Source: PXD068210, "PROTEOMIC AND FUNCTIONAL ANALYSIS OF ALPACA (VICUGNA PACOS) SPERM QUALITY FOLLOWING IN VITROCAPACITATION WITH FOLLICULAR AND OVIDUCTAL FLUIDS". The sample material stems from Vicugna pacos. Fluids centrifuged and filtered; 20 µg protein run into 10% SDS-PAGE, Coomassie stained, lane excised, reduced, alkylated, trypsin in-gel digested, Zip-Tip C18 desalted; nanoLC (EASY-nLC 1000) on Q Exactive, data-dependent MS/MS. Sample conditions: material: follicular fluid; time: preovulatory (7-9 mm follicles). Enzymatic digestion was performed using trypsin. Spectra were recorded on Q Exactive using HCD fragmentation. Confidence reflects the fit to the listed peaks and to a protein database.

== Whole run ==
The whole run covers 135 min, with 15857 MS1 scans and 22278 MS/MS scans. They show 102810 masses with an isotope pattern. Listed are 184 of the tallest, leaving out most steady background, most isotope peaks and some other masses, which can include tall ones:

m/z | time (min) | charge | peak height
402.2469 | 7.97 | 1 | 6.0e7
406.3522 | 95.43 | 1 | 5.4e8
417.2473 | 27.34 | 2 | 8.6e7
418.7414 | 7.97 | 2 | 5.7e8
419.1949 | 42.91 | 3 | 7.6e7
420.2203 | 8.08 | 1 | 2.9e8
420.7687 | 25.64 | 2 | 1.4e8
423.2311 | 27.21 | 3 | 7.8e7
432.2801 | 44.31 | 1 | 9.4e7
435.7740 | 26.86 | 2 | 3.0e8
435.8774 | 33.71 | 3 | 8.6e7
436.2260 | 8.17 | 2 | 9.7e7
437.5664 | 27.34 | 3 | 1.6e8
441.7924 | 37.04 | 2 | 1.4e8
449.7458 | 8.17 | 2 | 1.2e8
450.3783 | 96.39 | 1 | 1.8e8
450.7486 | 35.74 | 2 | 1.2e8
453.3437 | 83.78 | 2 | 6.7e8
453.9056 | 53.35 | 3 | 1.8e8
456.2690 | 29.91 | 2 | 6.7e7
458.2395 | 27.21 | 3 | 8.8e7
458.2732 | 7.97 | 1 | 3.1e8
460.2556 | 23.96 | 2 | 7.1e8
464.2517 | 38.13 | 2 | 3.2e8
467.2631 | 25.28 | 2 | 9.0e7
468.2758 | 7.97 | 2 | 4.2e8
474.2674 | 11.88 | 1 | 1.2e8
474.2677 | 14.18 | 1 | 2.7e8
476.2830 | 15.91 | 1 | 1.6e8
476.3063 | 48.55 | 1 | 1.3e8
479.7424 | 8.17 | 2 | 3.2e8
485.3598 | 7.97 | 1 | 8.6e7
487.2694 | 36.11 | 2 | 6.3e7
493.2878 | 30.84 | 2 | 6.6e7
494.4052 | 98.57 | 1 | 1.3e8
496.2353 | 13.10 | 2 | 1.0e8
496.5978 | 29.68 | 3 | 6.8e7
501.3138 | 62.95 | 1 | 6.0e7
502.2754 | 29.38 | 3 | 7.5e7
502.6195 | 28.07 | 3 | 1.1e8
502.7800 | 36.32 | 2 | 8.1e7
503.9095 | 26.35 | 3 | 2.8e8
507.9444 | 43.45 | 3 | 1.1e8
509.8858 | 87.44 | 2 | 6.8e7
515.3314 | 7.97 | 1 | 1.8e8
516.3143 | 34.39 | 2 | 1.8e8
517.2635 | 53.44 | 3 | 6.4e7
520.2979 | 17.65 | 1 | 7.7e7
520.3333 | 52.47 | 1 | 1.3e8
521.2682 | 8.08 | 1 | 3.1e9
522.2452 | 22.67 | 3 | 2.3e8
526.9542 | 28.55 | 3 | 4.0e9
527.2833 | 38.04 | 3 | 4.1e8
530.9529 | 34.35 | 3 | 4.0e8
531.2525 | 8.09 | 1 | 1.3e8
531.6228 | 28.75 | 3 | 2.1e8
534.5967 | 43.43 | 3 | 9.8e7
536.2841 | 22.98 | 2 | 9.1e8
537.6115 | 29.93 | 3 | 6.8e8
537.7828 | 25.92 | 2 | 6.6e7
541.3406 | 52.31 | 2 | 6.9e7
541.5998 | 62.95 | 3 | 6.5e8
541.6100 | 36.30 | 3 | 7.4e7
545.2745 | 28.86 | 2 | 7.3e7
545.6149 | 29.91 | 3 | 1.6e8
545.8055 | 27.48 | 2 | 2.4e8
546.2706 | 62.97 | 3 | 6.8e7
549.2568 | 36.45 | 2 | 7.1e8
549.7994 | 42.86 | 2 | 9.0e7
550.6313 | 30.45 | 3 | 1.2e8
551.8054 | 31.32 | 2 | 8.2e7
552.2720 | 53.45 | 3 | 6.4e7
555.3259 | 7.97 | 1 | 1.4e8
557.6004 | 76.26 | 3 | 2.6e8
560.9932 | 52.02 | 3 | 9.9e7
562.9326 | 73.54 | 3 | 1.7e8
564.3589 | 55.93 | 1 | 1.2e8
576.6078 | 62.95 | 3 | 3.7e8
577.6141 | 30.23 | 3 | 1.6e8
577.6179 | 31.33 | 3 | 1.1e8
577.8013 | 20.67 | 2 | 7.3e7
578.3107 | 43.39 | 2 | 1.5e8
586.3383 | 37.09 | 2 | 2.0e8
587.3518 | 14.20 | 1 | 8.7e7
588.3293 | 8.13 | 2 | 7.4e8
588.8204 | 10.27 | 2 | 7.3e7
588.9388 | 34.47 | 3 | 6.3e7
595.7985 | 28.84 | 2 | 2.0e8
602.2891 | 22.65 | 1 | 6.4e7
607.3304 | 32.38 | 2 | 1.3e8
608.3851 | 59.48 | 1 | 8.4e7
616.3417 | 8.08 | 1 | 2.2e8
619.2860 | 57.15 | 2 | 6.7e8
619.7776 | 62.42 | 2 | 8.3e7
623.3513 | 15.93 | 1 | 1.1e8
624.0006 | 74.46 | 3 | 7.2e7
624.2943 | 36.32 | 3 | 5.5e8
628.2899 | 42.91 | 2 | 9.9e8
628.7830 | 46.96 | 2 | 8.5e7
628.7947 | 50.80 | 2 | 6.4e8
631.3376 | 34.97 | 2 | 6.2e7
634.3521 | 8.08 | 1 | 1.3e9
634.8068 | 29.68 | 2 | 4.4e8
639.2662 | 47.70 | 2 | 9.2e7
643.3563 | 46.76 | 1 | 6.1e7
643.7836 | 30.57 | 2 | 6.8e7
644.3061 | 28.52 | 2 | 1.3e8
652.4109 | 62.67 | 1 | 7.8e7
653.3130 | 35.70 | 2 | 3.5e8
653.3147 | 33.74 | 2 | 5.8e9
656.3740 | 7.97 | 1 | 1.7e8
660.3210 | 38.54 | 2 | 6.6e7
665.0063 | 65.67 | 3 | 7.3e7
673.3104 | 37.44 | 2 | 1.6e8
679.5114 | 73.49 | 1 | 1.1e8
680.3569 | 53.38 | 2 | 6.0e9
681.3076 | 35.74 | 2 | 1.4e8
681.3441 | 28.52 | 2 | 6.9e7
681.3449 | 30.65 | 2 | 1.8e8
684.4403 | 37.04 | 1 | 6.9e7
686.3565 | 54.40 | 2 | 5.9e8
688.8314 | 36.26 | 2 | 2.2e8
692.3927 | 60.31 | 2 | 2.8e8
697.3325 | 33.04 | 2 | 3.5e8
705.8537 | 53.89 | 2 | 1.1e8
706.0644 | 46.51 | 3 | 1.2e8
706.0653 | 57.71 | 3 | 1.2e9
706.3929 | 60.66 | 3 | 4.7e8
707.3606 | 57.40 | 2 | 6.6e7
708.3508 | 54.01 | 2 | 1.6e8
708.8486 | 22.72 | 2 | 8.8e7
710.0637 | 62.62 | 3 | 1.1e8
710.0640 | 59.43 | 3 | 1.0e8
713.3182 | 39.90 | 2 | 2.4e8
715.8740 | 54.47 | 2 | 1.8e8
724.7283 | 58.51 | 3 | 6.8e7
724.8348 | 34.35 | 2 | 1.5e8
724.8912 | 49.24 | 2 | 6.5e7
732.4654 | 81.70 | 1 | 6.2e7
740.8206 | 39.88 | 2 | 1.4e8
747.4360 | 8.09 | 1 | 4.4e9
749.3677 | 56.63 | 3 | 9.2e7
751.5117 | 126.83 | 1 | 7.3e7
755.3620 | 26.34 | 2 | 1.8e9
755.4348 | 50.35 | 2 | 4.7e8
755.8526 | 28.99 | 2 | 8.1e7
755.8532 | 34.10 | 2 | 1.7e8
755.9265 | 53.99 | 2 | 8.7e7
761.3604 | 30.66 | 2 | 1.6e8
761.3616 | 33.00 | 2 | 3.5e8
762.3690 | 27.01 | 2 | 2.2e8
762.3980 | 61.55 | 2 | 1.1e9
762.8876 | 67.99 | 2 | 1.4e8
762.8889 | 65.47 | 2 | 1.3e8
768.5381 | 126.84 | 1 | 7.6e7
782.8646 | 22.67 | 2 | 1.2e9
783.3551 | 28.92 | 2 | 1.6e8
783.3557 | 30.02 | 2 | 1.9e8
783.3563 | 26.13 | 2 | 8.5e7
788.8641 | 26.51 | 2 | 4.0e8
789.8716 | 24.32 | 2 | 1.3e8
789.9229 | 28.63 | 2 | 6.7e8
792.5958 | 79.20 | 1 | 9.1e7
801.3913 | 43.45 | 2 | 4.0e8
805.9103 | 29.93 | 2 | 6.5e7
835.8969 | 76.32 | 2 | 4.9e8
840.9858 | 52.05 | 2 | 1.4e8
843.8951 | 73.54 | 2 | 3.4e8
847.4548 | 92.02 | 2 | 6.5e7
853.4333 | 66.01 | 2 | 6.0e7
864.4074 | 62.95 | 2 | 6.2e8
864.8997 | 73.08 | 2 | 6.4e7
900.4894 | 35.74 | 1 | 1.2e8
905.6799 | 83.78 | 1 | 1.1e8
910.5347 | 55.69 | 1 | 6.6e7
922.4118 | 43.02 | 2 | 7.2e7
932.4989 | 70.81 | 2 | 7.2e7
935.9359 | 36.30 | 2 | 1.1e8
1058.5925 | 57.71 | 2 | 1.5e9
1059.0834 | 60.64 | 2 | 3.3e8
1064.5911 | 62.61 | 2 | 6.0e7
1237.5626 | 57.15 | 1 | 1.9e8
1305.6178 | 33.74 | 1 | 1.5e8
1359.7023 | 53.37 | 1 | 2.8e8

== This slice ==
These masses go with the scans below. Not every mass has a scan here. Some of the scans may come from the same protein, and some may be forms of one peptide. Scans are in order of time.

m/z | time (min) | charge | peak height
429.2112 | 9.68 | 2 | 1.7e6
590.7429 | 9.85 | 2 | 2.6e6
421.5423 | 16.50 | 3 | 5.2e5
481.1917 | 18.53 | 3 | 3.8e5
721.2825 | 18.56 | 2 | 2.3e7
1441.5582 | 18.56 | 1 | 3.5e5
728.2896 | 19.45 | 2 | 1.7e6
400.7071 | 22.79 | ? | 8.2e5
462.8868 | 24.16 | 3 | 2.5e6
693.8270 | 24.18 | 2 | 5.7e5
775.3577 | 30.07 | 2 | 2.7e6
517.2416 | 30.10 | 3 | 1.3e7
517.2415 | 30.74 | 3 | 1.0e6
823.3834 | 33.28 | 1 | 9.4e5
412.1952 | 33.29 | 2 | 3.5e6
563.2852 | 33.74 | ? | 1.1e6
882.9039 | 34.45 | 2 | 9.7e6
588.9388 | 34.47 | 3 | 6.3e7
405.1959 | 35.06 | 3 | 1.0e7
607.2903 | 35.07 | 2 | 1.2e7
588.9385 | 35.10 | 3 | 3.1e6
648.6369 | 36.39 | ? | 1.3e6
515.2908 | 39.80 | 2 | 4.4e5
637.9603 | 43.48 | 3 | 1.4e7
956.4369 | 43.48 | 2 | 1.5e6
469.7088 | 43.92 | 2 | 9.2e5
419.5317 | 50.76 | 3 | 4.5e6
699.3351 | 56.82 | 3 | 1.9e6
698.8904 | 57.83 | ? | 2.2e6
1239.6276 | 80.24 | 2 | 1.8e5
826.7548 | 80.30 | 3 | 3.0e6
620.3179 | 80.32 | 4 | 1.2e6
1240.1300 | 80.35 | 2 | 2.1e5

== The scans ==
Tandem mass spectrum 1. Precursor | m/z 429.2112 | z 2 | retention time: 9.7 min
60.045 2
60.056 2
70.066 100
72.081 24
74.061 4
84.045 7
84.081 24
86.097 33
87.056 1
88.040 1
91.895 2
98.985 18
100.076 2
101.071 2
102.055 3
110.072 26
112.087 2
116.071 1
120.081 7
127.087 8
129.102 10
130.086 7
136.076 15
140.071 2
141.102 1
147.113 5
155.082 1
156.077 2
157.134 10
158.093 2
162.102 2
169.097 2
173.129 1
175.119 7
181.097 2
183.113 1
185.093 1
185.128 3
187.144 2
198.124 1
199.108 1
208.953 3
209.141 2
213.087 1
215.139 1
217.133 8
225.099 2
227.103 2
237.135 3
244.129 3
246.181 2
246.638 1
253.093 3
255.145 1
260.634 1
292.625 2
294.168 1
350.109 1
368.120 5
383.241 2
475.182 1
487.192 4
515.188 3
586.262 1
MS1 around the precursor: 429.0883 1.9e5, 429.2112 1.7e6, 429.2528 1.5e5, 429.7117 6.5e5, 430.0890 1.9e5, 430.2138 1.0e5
Explained peaks: none
Putative IDs: unknown

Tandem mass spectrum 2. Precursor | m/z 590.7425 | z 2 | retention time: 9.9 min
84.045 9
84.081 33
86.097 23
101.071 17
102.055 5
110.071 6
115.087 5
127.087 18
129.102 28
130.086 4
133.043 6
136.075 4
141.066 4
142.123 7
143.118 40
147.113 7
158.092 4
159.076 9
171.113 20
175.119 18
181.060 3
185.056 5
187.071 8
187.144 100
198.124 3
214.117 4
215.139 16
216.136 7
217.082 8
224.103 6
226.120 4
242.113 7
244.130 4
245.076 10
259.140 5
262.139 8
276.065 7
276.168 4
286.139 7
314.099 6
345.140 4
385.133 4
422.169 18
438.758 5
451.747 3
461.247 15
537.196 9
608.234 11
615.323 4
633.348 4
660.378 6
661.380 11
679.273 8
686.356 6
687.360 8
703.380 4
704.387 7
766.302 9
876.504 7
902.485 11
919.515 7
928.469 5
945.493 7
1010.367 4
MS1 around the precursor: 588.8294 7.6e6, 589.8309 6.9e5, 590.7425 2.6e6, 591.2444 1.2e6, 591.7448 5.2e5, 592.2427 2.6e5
Explained peaks:
147.113 → y1 +K
262.139 → y2 +D
422.169 → y3 +C(+57.02)
537.196 → y4 +D
608.234 → y5 +A
679.273 → y6 +A
766.302 → y7 +S
1010.367 → y9 +DE
171.113 → b2 +VA
286.139 → b3 +D
129.102 → y1-18
130.086 → y1-17
244.130 → y2-18
143.118 → a2
345.140 → internal SAAD
84.045 → imm(E-18)
84.081 → imm(K-17)
102.055 → imm(E)
133.043 → imm(C(cam))
Putative IDs: {"VADESAADC(+57.02)DK": "99%"}

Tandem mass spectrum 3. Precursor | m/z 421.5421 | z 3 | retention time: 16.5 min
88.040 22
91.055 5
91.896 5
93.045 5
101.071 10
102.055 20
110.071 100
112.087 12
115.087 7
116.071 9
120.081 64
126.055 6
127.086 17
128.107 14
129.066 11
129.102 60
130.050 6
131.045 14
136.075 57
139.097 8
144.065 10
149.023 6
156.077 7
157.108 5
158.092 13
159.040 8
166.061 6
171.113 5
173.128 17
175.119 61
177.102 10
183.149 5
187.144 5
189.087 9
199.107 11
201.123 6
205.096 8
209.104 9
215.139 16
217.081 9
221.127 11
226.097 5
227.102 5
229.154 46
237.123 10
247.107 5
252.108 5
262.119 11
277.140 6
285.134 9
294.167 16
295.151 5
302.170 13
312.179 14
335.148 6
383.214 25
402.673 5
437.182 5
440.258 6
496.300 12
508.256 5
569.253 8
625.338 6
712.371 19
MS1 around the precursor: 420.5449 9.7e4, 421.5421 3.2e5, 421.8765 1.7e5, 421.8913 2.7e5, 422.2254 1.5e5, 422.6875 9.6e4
Explained peaks:
175.119 → y1 +R
312.179 → y2 +H
383.214 → y3 +A
496.300 → y4 +I
625.338 → y5 +E
712.371 → y6 +S
217.081 → b2 +DT
157.108 → y1-18
158.092 → y1-17
294.167 → y2-18
295.151 → y2-17
88.040 → a1
189.087 → a2
102.055 → imm(E)
110.071 → imm(H)
112.087 → imm(R-17)
136.075 → imm(Y)
Putative IDs: {"DTYK(+43.01)SEIAHR": "85%"}

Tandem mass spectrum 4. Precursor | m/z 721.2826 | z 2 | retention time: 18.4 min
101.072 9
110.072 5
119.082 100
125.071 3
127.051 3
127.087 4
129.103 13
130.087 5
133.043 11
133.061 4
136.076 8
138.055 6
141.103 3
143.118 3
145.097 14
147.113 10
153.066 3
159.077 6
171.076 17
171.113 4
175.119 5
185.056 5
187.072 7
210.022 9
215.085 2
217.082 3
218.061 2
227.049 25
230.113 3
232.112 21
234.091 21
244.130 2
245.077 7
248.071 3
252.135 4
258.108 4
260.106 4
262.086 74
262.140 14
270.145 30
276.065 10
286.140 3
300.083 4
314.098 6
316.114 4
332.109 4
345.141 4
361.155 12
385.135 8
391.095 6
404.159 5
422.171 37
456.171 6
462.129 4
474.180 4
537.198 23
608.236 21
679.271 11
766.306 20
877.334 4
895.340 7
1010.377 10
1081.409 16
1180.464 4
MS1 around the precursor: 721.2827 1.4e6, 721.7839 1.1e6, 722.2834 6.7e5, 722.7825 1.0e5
Relative to scan 2, this peptide measures about 261.08 Da heavier. The peaks in common include that scan's y1, y2, y3, y4, y5, y6, y7 and y9.
Explained peaks:
147.113 → y1 +K
262.140 → y2 +D
422.171 → y3 +C(+57.02)
537.198 → y4 +D
608.236 → y5 +A
679.271 → y6 +A
766.306 → y7 +S
895.340 → y8 +E
1010.377 → y9 +D
1081.409 → y10 +A
1180.464 → y11 +V
262.086 → b2 +TC(+57.02)
361.155 → b3 +V
129.103 → y1-18
130.087 → y1-17
244.130 → y2-18
404.159 → y3-18
877.334 → y8-18
234.091 → a2
143.118 → internal VA-28
159.077 → internal SA
171.113 → internal VA
187.072 → internal AD
217.082 → internal ES
230.113 → internal SAA
232.112 → internal C(+57.02)V-28
245.077 → internal DE
248.071 → internal DC(+57.02)-28
258.108 → internal AAD
260.106 → internal C(+57.02)V
276.065 → internal DC(+57.02)
286.140 → internal VAD
314.098 → internal DES-18
316.114 → internal ADE
332.109 → internal DES
345.141 → internal SAAD
391.095 → internal DC(+57.02)D
462.129 → internal ADC(+57.02)D
133.043 → imm(C(cam))
Putative IDs: {"TC(+57.02)VADESAADC(+57.02)DK": "99%"}

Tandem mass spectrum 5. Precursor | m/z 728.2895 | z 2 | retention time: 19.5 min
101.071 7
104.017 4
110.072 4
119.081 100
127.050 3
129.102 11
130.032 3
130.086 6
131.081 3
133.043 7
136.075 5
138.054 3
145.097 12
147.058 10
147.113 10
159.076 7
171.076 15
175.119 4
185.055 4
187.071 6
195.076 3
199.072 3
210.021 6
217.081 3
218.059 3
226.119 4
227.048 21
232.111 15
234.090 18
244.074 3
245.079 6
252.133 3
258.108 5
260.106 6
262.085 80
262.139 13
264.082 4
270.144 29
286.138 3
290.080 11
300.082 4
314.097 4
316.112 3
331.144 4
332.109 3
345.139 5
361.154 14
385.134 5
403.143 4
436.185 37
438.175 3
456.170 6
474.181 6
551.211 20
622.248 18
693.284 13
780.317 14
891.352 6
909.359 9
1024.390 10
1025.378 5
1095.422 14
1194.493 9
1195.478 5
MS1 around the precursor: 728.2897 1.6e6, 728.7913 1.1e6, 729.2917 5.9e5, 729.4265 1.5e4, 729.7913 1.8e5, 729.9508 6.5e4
Against scan 4, this peptide measures about 14.01 Da heavier. Recurring here: that scan's b2, b3, y1 and y2. Moved by the same mass: that scan's y3 to 436.185, y4 to 551.211, y5 to 622.248, y6 to 693.284, y7 to 780.317.
Explained peaks:
147.113 → y1 +K
262.139 → y2 +D
436.185 → y3 +C(+71.04)
551.211 → y4 +D
622.248 → y5 +A
693.284 → y6 +A
780.317 → y7 +S
909.359 → y8 +E
1024.390 → y9 +D
1095.422 → y10 +A
1194.493 → y11 +V
262.085 → b2 +TC(+57.02)
361.154 → b3 +V
129.102 → y1-18
130.086 → y1-17
891.352 → y8-18
244.074 → b2-18
234.090 → a2
131.081 → internal SA-28
159.076 → internal SA
187.071 → internal AD
199.072 → internal ES-18
217.081 → internal ES
232.111 → internal C(+57.02)V-28
258.108 → internal AAD
260.106 → internal C(+57.02)V
286.138 → internal VAD
290.080 → internal DC(+71.04)
314.097 → internal DES-18
316.112 → internal ADE
331.144 → internal C(+57.02)VA
332.109 → internal DES
345.139 → internal SAAD
403.143 → internal ADES
133.043 → imm(C(cam))
Putative IDs: {"TC(+57.02)VADESAADC(+71.04)DK": "90%"}

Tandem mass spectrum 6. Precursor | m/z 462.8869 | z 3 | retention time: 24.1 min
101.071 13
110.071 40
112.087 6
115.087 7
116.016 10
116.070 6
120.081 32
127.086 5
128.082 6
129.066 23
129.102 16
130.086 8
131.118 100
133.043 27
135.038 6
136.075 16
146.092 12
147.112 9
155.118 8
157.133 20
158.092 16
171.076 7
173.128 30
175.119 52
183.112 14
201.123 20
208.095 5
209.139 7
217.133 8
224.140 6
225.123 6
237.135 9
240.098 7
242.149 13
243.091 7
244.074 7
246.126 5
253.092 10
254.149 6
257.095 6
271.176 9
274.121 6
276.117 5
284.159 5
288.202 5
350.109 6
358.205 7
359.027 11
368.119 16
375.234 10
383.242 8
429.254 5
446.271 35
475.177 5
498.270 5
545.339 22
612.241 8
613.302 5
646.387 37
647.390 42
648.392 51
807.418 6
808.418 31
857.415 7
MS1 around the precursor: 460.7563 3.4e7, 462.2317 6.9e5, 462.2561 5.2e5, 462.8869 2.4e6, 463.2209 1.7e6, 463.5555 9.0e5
Explained peaks:
147.112 → y1 +K
383.242 → y3 +HV
498.270 → y4 +D
613.302 → y5 +D
857.415 → y7 +PF
242.149 → b2 +LQ
129.102 → y1-18
130.086 → y1-17
224.140 → b2-18
225.123 → b2-17
101.071 → imm(Q)
110.071 → imm(H)
120.081 → imm(F)
133.043 → imm(C(cam))
Putative IDs: {"LQQC(+57.02)PFDDHVK": "90%"}

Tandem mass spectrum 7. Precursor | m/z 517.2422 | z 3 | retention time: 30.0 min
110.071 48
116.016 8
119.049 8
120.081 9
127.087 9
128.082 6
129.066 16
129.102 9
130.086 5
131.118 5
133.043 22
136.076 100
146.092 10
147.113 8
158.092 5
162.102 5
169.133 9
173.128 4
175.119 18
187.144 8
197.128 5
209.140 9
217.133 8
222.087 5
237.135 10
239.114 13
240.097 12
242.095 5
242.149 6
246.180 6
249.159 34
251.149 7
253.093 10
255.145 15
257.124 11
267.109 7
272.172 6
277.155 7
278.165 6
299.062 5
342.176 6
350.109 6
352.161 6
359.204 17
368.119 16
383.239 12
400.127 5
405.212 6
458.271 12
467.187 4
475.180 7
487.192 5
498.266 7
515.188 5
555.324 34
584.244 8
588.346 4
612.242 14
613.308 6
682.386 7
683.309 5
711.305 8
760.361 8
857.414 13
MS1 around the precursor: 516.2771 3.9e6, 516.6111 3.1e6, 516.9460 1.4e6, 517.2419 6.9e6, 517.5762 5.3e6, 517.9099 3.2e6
Compared with scan 6, the neutral mass is about 163.07 Da heavier. The peaks in common include scan 6's y1, y3, y4 and y7. Moved by the same mass: that scan's b2 to 405.212 (b3 here).
Explained peaks:
147.113 → y1 +K
246.180 → y2 +V
383.239 → y3 +H
498.266 → y4 +D
760.361 → y6 +FD
857.414 → y7 +P
277.155 → b2 +YL
405.212 → b3 +Q
129.102 → y1-18
130.086 → y1-17
249.159 → a2
352.161 → internal DHV
368.119 → internal DDH
467.187 → internal DDHV
475.180 → internal PFDD
515.188 → internal FDDH
612.242 → internal PFDDH
711.305 → internal PFDDHV
110.071 → imm(H)
120.081 → imm(F)
133.043 → imm(C(cam))
136.076 → imm(Y)
Putative IDs: {"YLQQC(+57.02)PFDDHVK": "98%"}

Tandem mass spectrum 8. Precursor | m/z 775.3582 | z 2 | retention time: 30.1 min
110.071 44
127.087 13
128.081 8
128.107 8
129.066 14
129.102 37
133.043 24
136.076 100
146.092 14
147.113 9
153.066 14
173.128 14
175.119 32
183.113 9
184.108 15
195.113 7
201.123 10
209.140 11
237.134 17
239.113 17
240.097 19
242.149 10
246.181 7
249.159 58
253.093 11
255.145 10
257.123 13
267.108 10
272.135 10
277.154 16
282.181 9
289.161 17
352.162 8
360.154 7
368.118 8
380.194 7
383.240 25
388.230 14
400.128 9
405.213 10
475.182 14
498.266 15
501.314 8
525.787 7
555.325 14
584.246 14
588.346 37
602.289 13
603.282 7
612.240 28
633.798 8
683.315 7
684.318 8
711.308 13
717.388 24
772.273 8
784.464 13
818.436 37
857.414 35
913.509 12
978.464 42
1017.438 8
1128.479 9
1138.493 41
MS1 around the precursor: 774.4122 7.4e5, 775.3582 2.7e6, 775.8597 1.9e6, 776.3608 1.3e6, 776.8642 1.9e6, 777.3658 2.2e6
Same neutral mass as scan 7, in a different charge state and at about the same time. Recurring here: scan 7's b2, b3, y1, y2, y3, y4 and y7.
Explained peaks:
147.113 → y1 +K
246.181 → y2 +V
383.240 → y3 +H
498.266 → y4 +D
857.414 → y7 +PFD
1017.438 → y8 +C(+57.02)
277.154 → b2 +YL
405.213 → b3 +Q
129.102 → y1-18
1128.479 → y9-17
249.159 → a2
352.162 → internal DHV
360.154 → internal PFD
368.118 → internal DDH
475.182 → internal PFDD
612.240 → internal PFDDH
711.308 → internal PFDDHV
110.071 → imm(H)
133.043 → imm(C(cam))
136.076 → imm(Y)
Putative IDs: {"YLQQC(+57.02)PFDDHVK": "95%"}

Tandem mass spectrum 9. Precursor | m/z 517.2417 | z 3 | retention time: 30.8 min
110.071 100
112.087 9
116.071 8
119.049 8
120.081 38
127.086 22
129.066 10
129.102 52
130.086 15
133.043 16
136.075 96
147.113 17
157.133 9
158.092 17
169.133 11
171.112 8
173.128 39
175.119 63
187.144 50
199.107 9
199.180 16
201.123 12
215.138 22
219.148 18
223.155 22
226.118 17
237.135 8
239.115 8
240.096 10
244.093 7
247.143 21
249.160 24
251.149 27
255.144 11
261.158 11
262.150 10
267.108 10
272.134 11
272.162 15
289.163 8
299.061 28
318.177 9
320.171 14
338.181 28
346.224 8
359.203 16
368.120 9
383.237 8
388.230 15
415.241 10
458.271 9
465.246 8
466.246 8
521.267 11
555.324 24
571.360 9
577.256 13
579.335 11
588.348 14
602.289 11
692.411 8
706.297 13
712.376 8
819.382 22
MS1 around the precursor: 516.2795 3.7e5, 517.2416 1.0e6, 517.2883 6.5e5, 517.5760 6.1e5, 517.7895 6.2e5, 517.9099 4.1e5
Explained peaks: none
Putative IDs: not identified

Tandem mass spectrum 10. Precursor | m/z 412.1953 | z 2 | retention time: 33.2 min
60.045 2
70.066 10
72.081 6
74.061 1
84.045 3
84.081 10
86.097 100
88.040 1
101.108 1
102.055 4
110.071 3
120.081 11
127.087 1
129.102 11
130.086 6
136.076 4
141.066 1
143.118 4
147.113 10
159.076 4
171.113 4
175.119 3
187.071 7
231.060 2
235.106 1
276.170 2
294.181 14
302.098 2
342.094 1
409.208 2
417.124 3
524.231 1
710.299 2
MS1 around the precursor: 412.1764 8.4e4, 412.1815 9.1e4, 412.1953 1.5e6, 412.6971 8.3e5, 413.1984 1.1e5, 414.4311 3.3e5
Explained peaks:
147.113 → y1 +K
294.181 → y2 +F
409.208 → y3 +D
524.231 → y4 +D
710.299 → y6 +GE
171.113 → b2 +LG
129.102 → y1-18
130.086 → y1-17
276.170 → y2-18
143.118 → a2
159.076 → internal GE-28
187.071 → internal GE
231.060 → internal DD
302.098 → internal GED
417.124 → internal GEDD
84.045 → imm(E-18)
84.081 → imm(K-17)
86.097 → imm(L/I)
88.040 → imm(D)
101.108 → imm(K)
102.055 → imm(E)
120.081 → imm(F)
Putative IDs: {"LGEDDFK": "99%"}

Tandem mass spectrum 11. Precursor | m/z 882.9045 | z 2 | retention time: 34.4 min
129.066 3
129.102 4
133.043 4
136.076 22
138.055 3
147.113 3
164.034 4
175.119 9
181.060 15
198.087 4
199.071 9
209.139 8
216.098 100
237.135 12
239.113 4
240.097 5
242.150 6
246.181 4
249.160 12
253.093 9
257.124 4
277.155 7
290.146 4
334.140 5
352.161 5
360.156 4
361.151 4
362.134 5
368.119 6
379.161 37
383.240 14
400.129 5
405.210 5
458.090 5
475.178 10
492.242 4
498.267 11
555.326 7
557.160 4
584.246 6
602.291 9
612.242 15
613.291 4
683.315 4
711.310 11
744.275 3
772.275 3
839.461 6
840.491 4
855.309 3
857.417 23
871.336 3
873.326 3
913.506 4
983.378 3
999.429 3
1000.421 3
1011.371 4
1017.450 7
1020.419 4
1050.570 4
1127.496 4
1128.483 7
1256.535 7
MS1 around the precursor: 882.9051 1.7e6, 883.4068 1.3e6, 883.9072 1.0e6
Relative to scan 7, the neutral mass is about 215.09 Da heavier. The peaks in common include scan 7's y1, y2, y3, y4 and y7. Shifted by that mass: scan 7's b2 to 492.242 (b4 here).
Explained peaks:
147.113 → y1 +K
246.181 → y2 +V
383.240 → y3 +H
498.267 → y4 +D
613.291 → y5 +D
857.417 → y7 +PF
1017.450 → y8 +C(+57.02)
216.098 → b2 +SQ
379.161 → b3 +Y
492.242 → b4 +L
129.102 → y1-18
999.429 → y8-18
1000.421 → y8-17
1127.496 → y9-18
1128.483 → y9-17
1256.535 → y10-17
198.087 → b2-18
199.071 → b2-17
361.151 → b3-18
362.134 → b3-17
602.291 → b5-18
209.139 → internal HV-28
237.135 → internal HV
242.150 → internal LQ
249.160 → internal YL-28
253.093 → internal DH
257.124 → internal QQ
277.155 → internal YL
352.161 → internal DHV
360.156 → internal PFD
368.119 → internal DDH
405.210 → internal QYL
612.242 → internal PFDDH
711.310 → internal PFDDHV
133.043 → imm(C(cam))
136.076 → imm(Y)
Putative IDs: {"SQYLQQC(+57.02)PFDDHVK": "99%"}

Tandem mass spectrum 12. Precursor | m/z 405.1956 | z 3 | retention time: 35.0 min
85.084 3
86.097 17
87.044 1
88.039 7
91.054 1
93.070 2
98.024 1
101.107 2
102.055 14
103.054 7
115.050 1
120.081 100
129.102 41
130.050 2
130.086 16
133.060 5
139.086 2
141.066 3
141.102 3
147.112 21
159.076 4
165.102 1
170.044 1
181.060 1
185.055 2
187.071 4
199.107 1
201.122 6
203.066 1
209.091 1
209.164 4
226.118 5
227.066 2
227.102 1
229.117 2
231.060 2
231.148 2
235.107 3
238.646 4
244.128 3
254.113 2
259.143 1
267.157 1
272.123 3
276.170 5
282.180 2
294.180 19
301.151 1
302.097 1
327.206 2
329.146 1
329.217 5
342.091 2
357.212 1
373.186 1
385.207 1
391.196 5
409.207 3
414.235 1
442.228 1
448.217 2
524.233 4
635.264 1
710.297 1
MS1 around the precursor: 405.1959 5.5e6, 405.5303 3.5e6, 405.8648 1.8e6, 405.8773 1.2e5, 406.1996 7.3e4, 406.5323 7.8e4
Relative to scan 10, this peptide measures about 390.19 Da heavier. The peaks in common include that scan's y1, y2, y3, y4 and y6.
Explained peaks:
147.112 → y1 +K
294.180 → y2 +F
409.207 → y3 +D
524.233 → y4 +D
710.297 → y6 +GE
276.170 → b2 +FK
391.196 → b3 +D
129.102 → y1-18
130.086 → y1-17
635.264 → y5-18
259.143 → b2-17
373.186 → b3-18
244.128 → b4-17(2+)
159.076 → internal GE-28
187.071 → internal GE
201.122 → internal DL-28
203.066 → internal DD-28
229.117 → internal DL
231.060 → internal DD
302.097 → internal GED
357.212 → internal KDL
414.235 → internal KDLG
86.097 → imm(L/I)
88.039 → imm(D)
101.107 → imm(K)
102.055 → imm(E)
120.081 → imm(F)
Putative IDs: {"FKDLGEDDFK": "99%"}

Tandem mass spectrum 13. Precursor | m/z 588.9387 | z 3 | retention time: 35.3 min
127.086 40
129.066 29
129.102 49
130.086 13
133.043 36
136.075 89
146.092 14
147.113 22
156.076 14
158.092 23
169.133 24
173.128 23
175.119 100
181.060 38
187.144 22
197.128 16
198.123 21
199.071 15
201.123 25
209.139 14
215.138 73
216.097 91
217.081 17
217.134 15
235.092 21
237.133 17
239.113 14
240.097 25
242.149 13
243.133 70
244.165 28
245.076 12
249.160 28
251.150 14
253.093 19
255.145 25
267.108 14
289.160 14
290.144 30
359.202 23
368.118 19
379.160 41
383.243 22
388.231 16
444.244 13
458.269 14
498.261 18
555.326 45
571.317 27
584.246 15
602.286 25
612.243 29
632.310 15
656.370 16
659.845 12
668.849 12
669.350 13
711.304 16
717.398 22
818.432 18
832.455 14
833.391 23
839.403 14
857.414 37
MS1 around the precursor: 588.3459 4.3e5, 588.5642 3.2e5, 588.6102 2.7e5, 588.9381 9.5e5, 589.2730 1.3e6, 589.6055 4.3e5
The same neutral mass as scan 11, at another charge. Shared peaks include scan 11's b2, b3, y1, y3, y4 and y7.
Explained peaks:
147.113 → y1 +K
383.243 → y3 +HV
498.261 → y4 +D
857.414 → y7 +PFD
216.097 → b2 +SQ
379.160 → b3 +Y
129.102 → y1-18
130.086 → y1-17
199.071 → b2-17
602.286 → b5-18
368.118 → internal DDH
612.243 → internal PFDDH
711.304 → internal PFDDHV
133.043 → imm(C(cam))
136.075 → imm(Y)
Putative IDs: {"SQYLQQC(+57.02)PFDDHVK": "99%"}

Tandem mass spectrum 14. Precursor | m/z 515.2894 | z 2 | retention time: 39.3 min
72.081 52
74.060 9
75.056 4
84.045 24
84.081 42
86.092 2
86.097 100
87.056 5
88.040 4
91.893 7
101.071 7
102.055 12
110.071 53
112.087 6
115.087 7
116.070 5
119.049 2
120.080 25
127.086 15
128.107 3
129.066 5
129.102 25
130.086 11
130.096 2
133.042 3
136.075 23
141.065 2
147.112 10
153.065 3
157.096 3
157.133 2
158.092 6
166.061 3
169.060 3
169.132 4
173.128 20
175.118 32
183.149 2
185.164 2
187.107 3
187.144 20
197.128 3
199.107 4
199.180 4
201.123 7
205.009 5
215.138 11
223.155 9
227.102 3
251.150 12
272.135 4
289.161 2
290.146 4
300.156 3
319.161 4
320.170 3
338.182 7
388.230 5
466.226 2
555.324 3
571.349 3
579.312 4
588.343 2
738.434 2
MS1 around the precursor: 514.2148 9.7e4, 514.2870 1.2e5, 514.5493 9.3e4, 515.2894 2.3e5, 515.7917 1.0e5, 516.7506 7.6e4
Explained peaks:
147.112 → y1 +K
319.161 → y3 +GN(+0.98)
466.226 → y4 +F
579.312 → y5 +L
201.123 → b2 +SL
338.182 → b3 +H
129.102 → y1-18
130.086 → y1-17
320.170 → b3-18
173.128 → a2
84.081 → imm(K-17)
86.097 → imm(L/I)
110.071 → imm(H)
120.080 → imm(F)
Putative IDs: {"SLHILFGN(+0.98)K": "65%"}

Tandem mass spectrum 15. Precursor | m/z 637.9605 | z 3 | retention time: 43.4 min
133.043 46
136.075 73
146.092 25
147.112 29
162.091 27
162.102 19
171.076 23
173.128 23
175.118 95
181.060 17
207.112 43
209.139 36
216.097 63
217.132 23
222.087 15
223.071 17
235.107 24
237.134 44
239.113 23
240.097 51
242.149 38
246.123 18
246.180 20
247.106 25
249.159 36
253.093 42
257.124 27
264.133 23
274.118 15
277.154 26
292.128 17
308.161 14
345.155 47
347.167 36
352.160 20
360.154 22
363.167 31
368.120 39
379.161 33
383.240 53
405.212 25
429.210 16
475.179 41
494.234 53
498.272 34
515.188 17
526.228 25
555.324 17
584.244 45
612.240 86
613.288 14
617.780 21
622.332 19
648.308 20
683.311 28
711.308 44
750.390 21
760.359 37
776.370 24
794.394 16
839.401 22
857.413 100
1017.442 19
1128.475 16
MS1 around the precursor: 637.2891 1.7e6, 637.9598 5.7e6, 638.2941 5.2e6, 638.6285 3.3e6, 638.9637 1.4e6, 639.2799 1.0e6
Against scan 11, the neutral mass is about 147.07 Da heavier. Shared peaks include scan 11's y1, y2, y3, y5, y7 and y8. Moved by the same mass: that scan's b2 to 363.167 (b3 here), b3 to 526.228 (b4 here).
Explained peaks:
147.112 → y1 +K
246.180 → y2 +V
383.240 → y3 +H
613.288 → y5 +DD
760.359 → y6 +F
857.413 → y7 +P
429.210 → y7(2+)
1017.442 → y8 +C(+57.02)
235.107 → b2 +FS
363.167 → b3 +Q
526.228 → b4 +Y
1128.475 → y9-17
345.155 → b3-18
207.112 → a2
352.160 → internal DHV
360.154 → internal PFD
368.120 → internal DDH
379.161 → internal SQY
405.212 → internal QYL
475.179 → internal PFDD
515.188 → internal FDDH
612.240 → internal PFDDH
711.308 → internal PFDDHV
133.043 → imm(C(cam))
136.075 → imm(Y)
Putative IDs: {"FSQYLQQC(+57.02)PFDDHVK": "99%"}

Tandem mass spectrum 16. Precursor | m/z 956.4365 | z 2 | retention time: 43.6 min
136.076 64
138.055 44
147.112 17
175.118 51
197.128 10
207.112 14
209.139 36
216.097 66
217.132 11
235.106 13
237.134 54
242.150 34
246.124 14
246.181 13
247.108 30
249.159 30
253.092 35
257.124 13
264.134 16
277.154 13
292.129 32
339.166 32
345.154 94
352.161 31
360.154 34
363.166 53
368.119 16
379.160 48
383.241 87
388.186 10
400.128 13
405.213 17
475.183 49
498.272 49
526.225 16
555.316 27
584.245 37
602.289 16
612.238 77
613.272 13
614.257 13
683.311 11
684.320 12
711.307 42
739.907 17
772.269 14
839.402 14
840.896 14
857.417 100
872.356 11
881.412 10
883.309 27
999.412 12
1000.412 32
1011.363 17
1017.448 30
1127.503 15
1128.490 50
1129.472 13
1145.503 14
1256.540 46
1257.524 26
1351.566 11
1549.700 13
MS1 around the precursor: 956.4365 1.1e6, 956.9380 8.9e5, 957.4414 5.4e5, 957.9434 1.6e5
The same neutral mass as scan 15, in a different charge state and at about the same time. The peaks in common include that scan's b2, b3, b4, y1, y2, y3, y7 and y8.
Explained peaks:
147.112 → y1 +K
246.181 → y2 +V
383.241 → y3 +H
498.272 → y4 +D
857.417 → y7 +PFD
1017.448 → y8 +C(+57.02)
1145.503 → y9 +Q
1549.700 → y12 +YLQ
839.402 → y13(2+) +Q
235.106 → b2 +FS
363.166 → b3 +Q
526.225 → b4 +Y
1000.412 → y8-17
1127.503 → y9-18
1128.490 → y9-17
1256.540 → y10-17
345.154 → b3-18
207.112 → a2
352.161 → internal DHV
360.154 → internal PFD
368.119 → internal DDH
379.160 → internal SQY
405.213 → internal QYL
475.183 → internal PFDD
612.238 → internal PFDDH
711.307 → internal PFDDHV
136.076 → imm(Y)
Putative IDs: {"FSQYLQQC(+57.02)PFDDHVK": "99%"}

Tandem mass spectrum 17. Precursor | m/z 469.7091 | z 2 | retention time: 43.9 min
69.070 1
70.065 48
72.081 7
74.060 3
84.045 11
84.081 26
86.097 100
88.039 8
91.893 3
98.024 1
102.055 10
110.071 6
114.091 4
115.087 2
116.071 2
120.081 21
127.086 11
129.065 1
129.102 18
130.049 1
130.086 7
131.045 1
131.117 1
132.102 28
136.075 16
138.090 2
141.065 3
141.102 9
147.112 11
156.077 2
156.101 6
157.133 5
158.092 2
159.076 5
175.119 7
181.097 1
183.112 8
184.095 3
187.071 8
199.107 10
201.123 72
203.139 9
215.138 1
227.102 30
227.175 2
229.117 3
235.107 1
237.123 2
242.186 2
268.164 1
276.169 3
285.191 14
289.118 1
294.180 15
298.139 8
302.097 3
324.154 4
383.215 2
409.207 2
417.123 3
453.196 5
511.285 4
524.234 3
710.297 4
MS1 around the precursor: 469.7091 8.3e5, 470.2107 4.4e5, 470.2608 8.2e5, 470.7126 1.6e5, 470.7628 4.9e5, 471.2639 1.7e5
Compared with scan 10, this peptide measures about 115.03 Da heavier. The peaks in common include scan 10's y1, y2, y3, y4 and y6.
Explained peaks:
147.112 → y1 +K
294.180 → y2 +F
409.207 → y3 +D
524.234 → y4 +D
710.297 → y6 +GE
229.117 → b2 +DL
129.102 → y1-18
130.086 → y1-17
276.169 → y2-18
88.039 → a1
201.123 → a2
159.076 → internal GE-28
187.071 → internal GE
302.097 → internal GED
417.123 → internal GEDD
84.045 → imm(E-18)
84.081 → imm(K-17)
86.097 → imm(L/I)
102.055 → imm(E)
120.081 → imm(F)
Putative IDs: {"DLGEDDFK": "75%"}

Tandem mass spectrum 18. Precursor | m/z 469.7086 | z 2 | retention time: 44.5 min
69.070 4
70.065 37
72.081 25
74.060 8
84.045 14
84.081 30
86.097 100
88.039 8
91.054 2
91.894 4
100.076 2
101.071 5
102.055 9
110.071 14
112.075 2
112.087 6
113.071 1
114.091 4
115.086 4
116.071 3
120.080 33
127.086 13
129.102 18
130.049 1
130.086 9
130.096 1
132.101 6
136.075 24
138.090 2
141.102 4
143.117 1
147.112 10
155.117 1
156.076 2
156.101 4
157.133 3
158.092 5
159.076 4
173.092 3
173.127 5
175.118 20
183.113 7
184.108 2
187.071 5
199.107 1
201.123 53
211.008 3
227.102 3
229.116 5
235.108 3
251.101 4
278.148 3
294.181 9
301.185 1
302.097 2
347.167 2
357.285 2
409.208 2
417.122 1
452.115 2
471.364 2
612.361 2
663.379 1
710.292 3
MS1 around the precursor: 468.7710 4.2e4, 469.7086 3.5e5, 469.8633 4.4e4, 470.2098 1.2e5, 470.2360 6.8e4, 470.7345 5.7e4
Explained peaks: none
Putative IDs: no peptide assigned

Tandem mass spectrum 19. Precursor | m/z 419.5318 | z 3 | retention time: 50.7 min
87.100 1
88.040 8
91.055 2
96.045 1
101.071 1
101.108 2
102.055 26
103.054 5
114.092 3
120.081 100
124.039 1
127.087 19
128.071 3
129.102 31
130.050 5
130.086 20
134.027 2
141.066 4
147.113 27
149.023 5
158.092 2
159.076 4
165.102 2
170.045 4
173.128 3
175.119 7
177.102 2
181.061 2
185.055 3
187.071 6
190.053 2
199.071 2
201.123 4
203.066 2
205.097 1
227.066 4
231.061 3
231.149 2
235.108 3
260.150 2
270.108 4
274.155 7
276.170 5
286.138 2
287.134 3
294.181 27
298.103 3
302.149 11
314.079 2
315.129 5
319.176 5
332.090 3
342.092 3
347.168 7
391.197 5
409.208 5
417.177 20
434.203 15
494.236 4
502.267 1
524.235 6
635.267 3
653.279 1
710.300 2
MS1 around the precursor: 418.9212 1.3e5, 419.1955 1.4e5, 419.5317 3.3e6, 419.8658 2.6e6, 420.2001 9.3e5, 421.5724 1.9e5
Against scan 12, the neutral mass is about 43.01 Da heavier. Recurring here: that scan's y1, y2, y3, y4 and y6. Shifted by that mass: that scan's b2 to 319.176, b3 to 434.203.
Explained peaks:
147.113 → y1 +K
294.181 → y2 +F
409.208 → y3 +D
524.235 → y4 +D
653.279 → y5 +E
710.300 → y6 +G
319.176 → b2 +FK(+43.01)
434.203 → b3 +D
129.102 → y1-18
130.086 → y1-17
276.170 → y2-18
391.197 → y3-18
635.267 → y5-18
302.149 → b2-17
417.177 → b3-17
159.076 → internal GE-28
187.071 → internal GE
203.066 → internal DD-28
231.061 → internal DD
286.138 → internal DLG
287.134 → internal K(+43.01)D
88.040 → imm(D)
101.108 → imm(K)
102.055 → imm(E)
120.081 → imm(F)
Putative IDs: {"FK(+43.01)DLGEDDFK": "70%", "(+43.01)-FKDLGEDDFK": "15%"}
The peaks do not settle the modification site.

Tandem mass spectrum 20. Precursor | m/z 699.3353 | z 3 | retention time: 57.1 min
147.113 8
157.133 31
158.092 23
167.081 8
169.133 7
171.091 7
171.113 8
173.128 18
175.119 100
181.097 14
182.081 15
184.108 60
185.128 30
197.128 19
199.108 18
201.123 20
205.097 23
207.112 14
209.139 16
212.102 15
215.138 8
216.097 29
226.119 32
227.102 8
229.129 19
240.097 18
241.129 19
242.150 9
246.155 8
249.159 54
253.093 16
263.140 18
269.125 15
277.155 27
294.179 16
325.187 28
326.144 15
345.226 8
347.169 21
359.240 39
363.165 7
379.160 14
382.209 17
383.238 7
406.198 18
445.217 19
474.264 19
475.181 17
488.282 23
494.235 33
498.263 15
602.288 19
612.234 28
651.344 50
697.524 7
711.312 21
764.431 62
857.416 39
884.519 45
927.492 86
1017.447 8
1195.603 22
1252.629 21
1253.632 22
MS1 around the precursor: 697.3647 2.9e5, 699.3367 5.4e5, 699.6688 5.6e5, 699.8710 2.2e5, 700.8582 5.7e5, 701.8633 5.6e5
Compared with scan 15, this peptide measures about 184.12 Da heavier. The peaks in common include that scan's y1, y3, y7 and y8.
Explained peaks:
147.113 → y1 +K
383.238 → y3 +HV
498.263 → y4 +D
857.416 → y7 +PFD
1017.447 → y8 +C(+57.02)
185.128 → b2 +IA
157.133 → a2
Putative IDs: {"IAFSQYLQQC(+57.02)PFDDHVK": "80%"}

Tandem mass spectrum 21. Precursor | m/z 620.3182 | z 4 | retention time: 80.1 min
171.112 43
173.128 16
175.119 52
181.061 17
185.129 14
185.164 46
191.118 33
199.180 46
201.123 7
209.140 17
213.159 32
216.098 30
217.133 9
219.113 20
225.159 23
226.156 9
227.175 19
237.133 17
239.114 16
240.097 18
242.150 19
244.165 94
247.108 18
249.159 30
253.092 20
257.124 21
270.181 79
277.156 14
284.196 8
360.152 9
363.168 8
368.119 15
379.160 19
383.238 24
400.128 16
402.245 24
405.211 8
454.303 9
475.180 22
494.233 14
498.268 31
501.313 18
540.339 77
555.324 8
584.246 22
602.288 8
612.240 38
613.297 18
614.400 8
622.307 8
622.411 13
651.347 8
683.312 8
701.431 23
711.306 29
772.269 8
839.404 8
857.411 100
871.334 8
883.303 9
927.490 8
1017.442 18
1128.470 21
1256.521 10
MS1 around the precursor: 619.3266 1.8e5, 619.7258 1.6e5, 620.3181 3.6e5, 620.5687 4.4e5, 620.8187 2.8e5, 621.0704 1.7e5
Against scan 15, this peptide measures about 566.38 Da heavier. Recurring here: that scan's y3, y5, y7 and y8.
Explained peaks:
383.238 → y3 +HVK
498.268 → y4 +D
613.297 → y5 +D
857.411 → y7 +PF
1017.442 → y8 +C(+57.02)
171.112 → b2 +GL
270.181 → b3 +V
1128.470 → y9-17
1256.521 → y10-17
360.152 → internal PFD
363.168 → internal FSQ
368.119 → internal DDH
379.160 → internal SQY
405.211 → internal QYL
475.180 → internal PFDD
612.240 → internal PFDDH
711.306 → internal PFDDHV
Putative IDs: {"GLVLIAFSQYLQQC(+57.02)PFDDHVK": "90%"}

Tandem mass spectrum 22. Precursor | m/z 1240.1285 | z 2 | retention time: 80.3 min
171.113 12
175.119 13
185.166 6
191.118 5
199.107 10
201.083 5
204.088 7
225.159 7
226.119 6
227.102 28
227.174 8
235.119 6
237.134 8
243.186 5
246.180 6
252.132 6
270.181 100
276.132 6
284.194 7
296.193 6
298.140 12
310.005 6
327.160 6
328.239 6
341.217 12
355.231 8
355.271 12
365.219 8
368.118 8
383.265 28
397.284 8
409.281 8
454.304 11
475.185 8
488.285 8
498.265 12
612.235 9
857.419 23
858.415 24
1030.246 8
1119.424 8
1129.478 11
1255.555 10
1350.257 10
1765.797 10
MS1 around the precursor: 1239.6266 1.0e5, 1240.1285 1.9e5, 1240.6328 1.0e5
Explained peaks:
246.180 → y2 +VK
498.265 → y4 +DH
857.419 → y7 +PFD
171.113 → b2 +GL
270.181 → b3 +V
383.265 → b4 +L
1255.555 → y10-18
355.271 → a4
368.118 → internal DDH
475.185 → internal PFDD
858.415 → y7 13C
Putative IDs: {"GLVLIAFSQYLQQC(+57.02)PFDDHVK as its M+1 isotope": "85%"}

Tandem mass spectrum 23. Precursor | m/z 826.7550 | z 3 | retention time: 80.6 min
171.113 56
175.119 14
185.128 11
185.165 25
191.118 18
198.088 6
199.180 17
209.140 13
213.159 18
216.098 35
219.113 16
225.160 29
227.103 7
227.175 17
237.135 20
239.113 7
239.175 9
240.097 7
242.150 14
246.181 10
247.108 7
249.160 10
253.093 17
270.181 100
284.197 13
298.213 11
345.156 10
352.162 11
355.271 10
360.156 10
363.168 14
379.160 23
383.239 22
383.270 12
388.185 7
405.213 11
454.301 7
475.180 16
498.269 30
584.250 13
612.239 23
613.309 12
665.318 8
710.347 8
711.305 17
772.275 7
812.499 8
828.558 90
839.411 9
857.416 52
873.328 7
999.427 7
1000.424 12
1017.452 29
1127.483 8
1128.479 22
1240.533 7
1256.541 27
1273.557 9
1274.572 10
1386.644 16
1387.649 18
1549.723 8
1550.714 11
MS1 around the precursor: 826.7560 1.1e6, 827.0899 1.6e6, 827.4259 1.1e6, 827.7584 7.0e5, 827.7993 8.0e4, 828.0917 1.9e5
The same neutral mass as scan 21, in a different charge state and at about the same time. The peaks in common include scan 21's b2, b3, y3, y4, y7 and y8.
Explained peaks:
246.181 → y2 +VK
383.239 → y3 +H
498.269 → y4 +D
857.416 → y7 +PFD
1017.452 → y8 +C(+57.02)
1273.557 → y10 +QQ
1386.644 → y11 +L
1549.723 → y12 +Y
171.113 → b2 +GL
270.181 → b3 +V
383.270 → b4 +L
839.411 → y7-18
999.427 → y8-18
1000.424 → y8-17
1127.483 → y9-18
1128.479 → y9-17
1256.541 → y10-17
355.271 → a4
298.213 → internal LIA
345.156 → internal FSQ-18
352.162 → internal DHV
360.156 → internal PFD
363.168 → internal FSQ
379.160 → internal SQY
405.213 → internal QYL
475.180 → internal PFDD
612.239 → internal PFDDH
711.305 → internal PFDDHV
1274.572 → y10 13C
1387.649 → y11 13C
1550.714 → y12 13C
Putative IDs: {"GLVLIAFSQYLQQC(+57.02)PFDDHVK": "99%"}

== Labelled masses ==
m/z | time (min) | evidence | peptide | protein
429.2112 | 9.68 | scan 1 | no label | -
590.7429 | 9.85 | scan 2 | VADESAADC(+57.02)DK | ALB
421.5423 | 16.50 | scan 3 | DTYK(+43.01)SEIAHR | ALB
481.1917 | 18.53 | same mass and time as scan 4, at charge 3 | TC(+57.02)VADESAADC(+57.02)DK | ALB
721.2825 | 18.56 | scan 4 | TC(+57.02)VADESAADC(+57.02)DK | ALB
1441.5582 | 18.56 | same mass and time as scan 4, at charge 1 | TC(+57.02)VADESAADC(+57.02)DK | ALB
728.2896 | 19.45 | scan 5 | TC(+57.02)VADESAADC(+71.04)DK | ALB
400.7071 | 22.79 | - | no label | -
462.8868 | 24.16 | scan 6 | LQQC(+57.02)PFDDHVK | ALB
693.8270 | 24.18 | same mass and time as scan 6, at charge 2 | LQQC(+57.02)PFDDHVK | ALB
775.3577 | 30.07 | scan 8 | YLQQC(+57.02)PFDDHVK | ALB
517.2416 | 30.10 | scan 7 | YLQQC(+57.02)PFDDHVK | ALB
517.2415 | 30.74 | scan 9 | no label | -
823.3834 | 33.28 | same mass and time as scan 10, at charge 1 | LGEDDFK | ALB
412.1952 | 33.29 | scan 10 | LGEDDFK | ALB
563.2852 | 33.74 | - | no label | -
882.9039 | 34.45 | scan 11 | SQYLQQC(+57.02)PFDDHVK | ALB
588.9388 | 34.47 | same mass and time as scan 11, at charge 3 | SQYLQQC(+57.02)PFDDHVK | ALB
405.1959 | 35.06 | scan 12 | FKDLGEDDFK | ALB
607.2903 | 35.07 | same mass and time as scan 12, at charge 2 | FKDLGEDDFK | ALB
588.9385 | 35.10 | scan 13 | SQYLQQC(+57.02)PFDDHVK | ALB
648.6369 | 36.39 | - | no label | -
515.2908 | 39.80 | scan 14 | SLHILFGN(+0.98)K (uncertain) | ALB, if the peptide is right
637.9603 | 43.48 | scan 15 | FSQYLQQC(+57.02)PFDDHVK | ALB
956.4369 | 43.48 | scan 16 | FSQYLQQC(+57.02)PFDDHVK | ALB
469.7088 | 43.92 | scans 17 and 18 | DLGEDDFK (uncertain) | ALB, if the peptide is right
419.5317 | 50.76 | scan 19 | FK(+43.01)DLGEDDFK (site uncertain) | ALB
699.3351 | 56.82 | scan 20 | IAFSQYLQQC(+57.02)PFDDHVK (uncertain) | ALB, if the peptide is right
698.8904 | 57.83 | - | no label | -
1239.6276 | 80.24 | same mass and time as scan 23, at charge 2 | GLVLIAFSQYLQQC(+57.02)PFDDHVK | ALB
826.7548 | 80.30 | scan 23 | GLVLIAFSQYLQQC(+57.02)PFDDHVK | ALB
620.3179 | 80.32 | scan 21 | GLVLIAFSQYLQQC(+57.02)PFDDHVK | ALB
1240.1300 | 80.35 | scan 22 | GLVLIAFSQYLQQC(+57.02)PFDDHVK as its M+1 isotope | ALB

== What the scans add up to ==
- Scans 2, 3, 4, 5, 6, 7, 8, 10, 11, 12, 13, 15, 16, 19, 21, 22 and 23: 10 peptides of Albumin (ALB, A0A6I9IHM8). These scans cover residues 25-65 and 76-88 of its 607 residues. Scans 14, 17 and 20 may belong here too.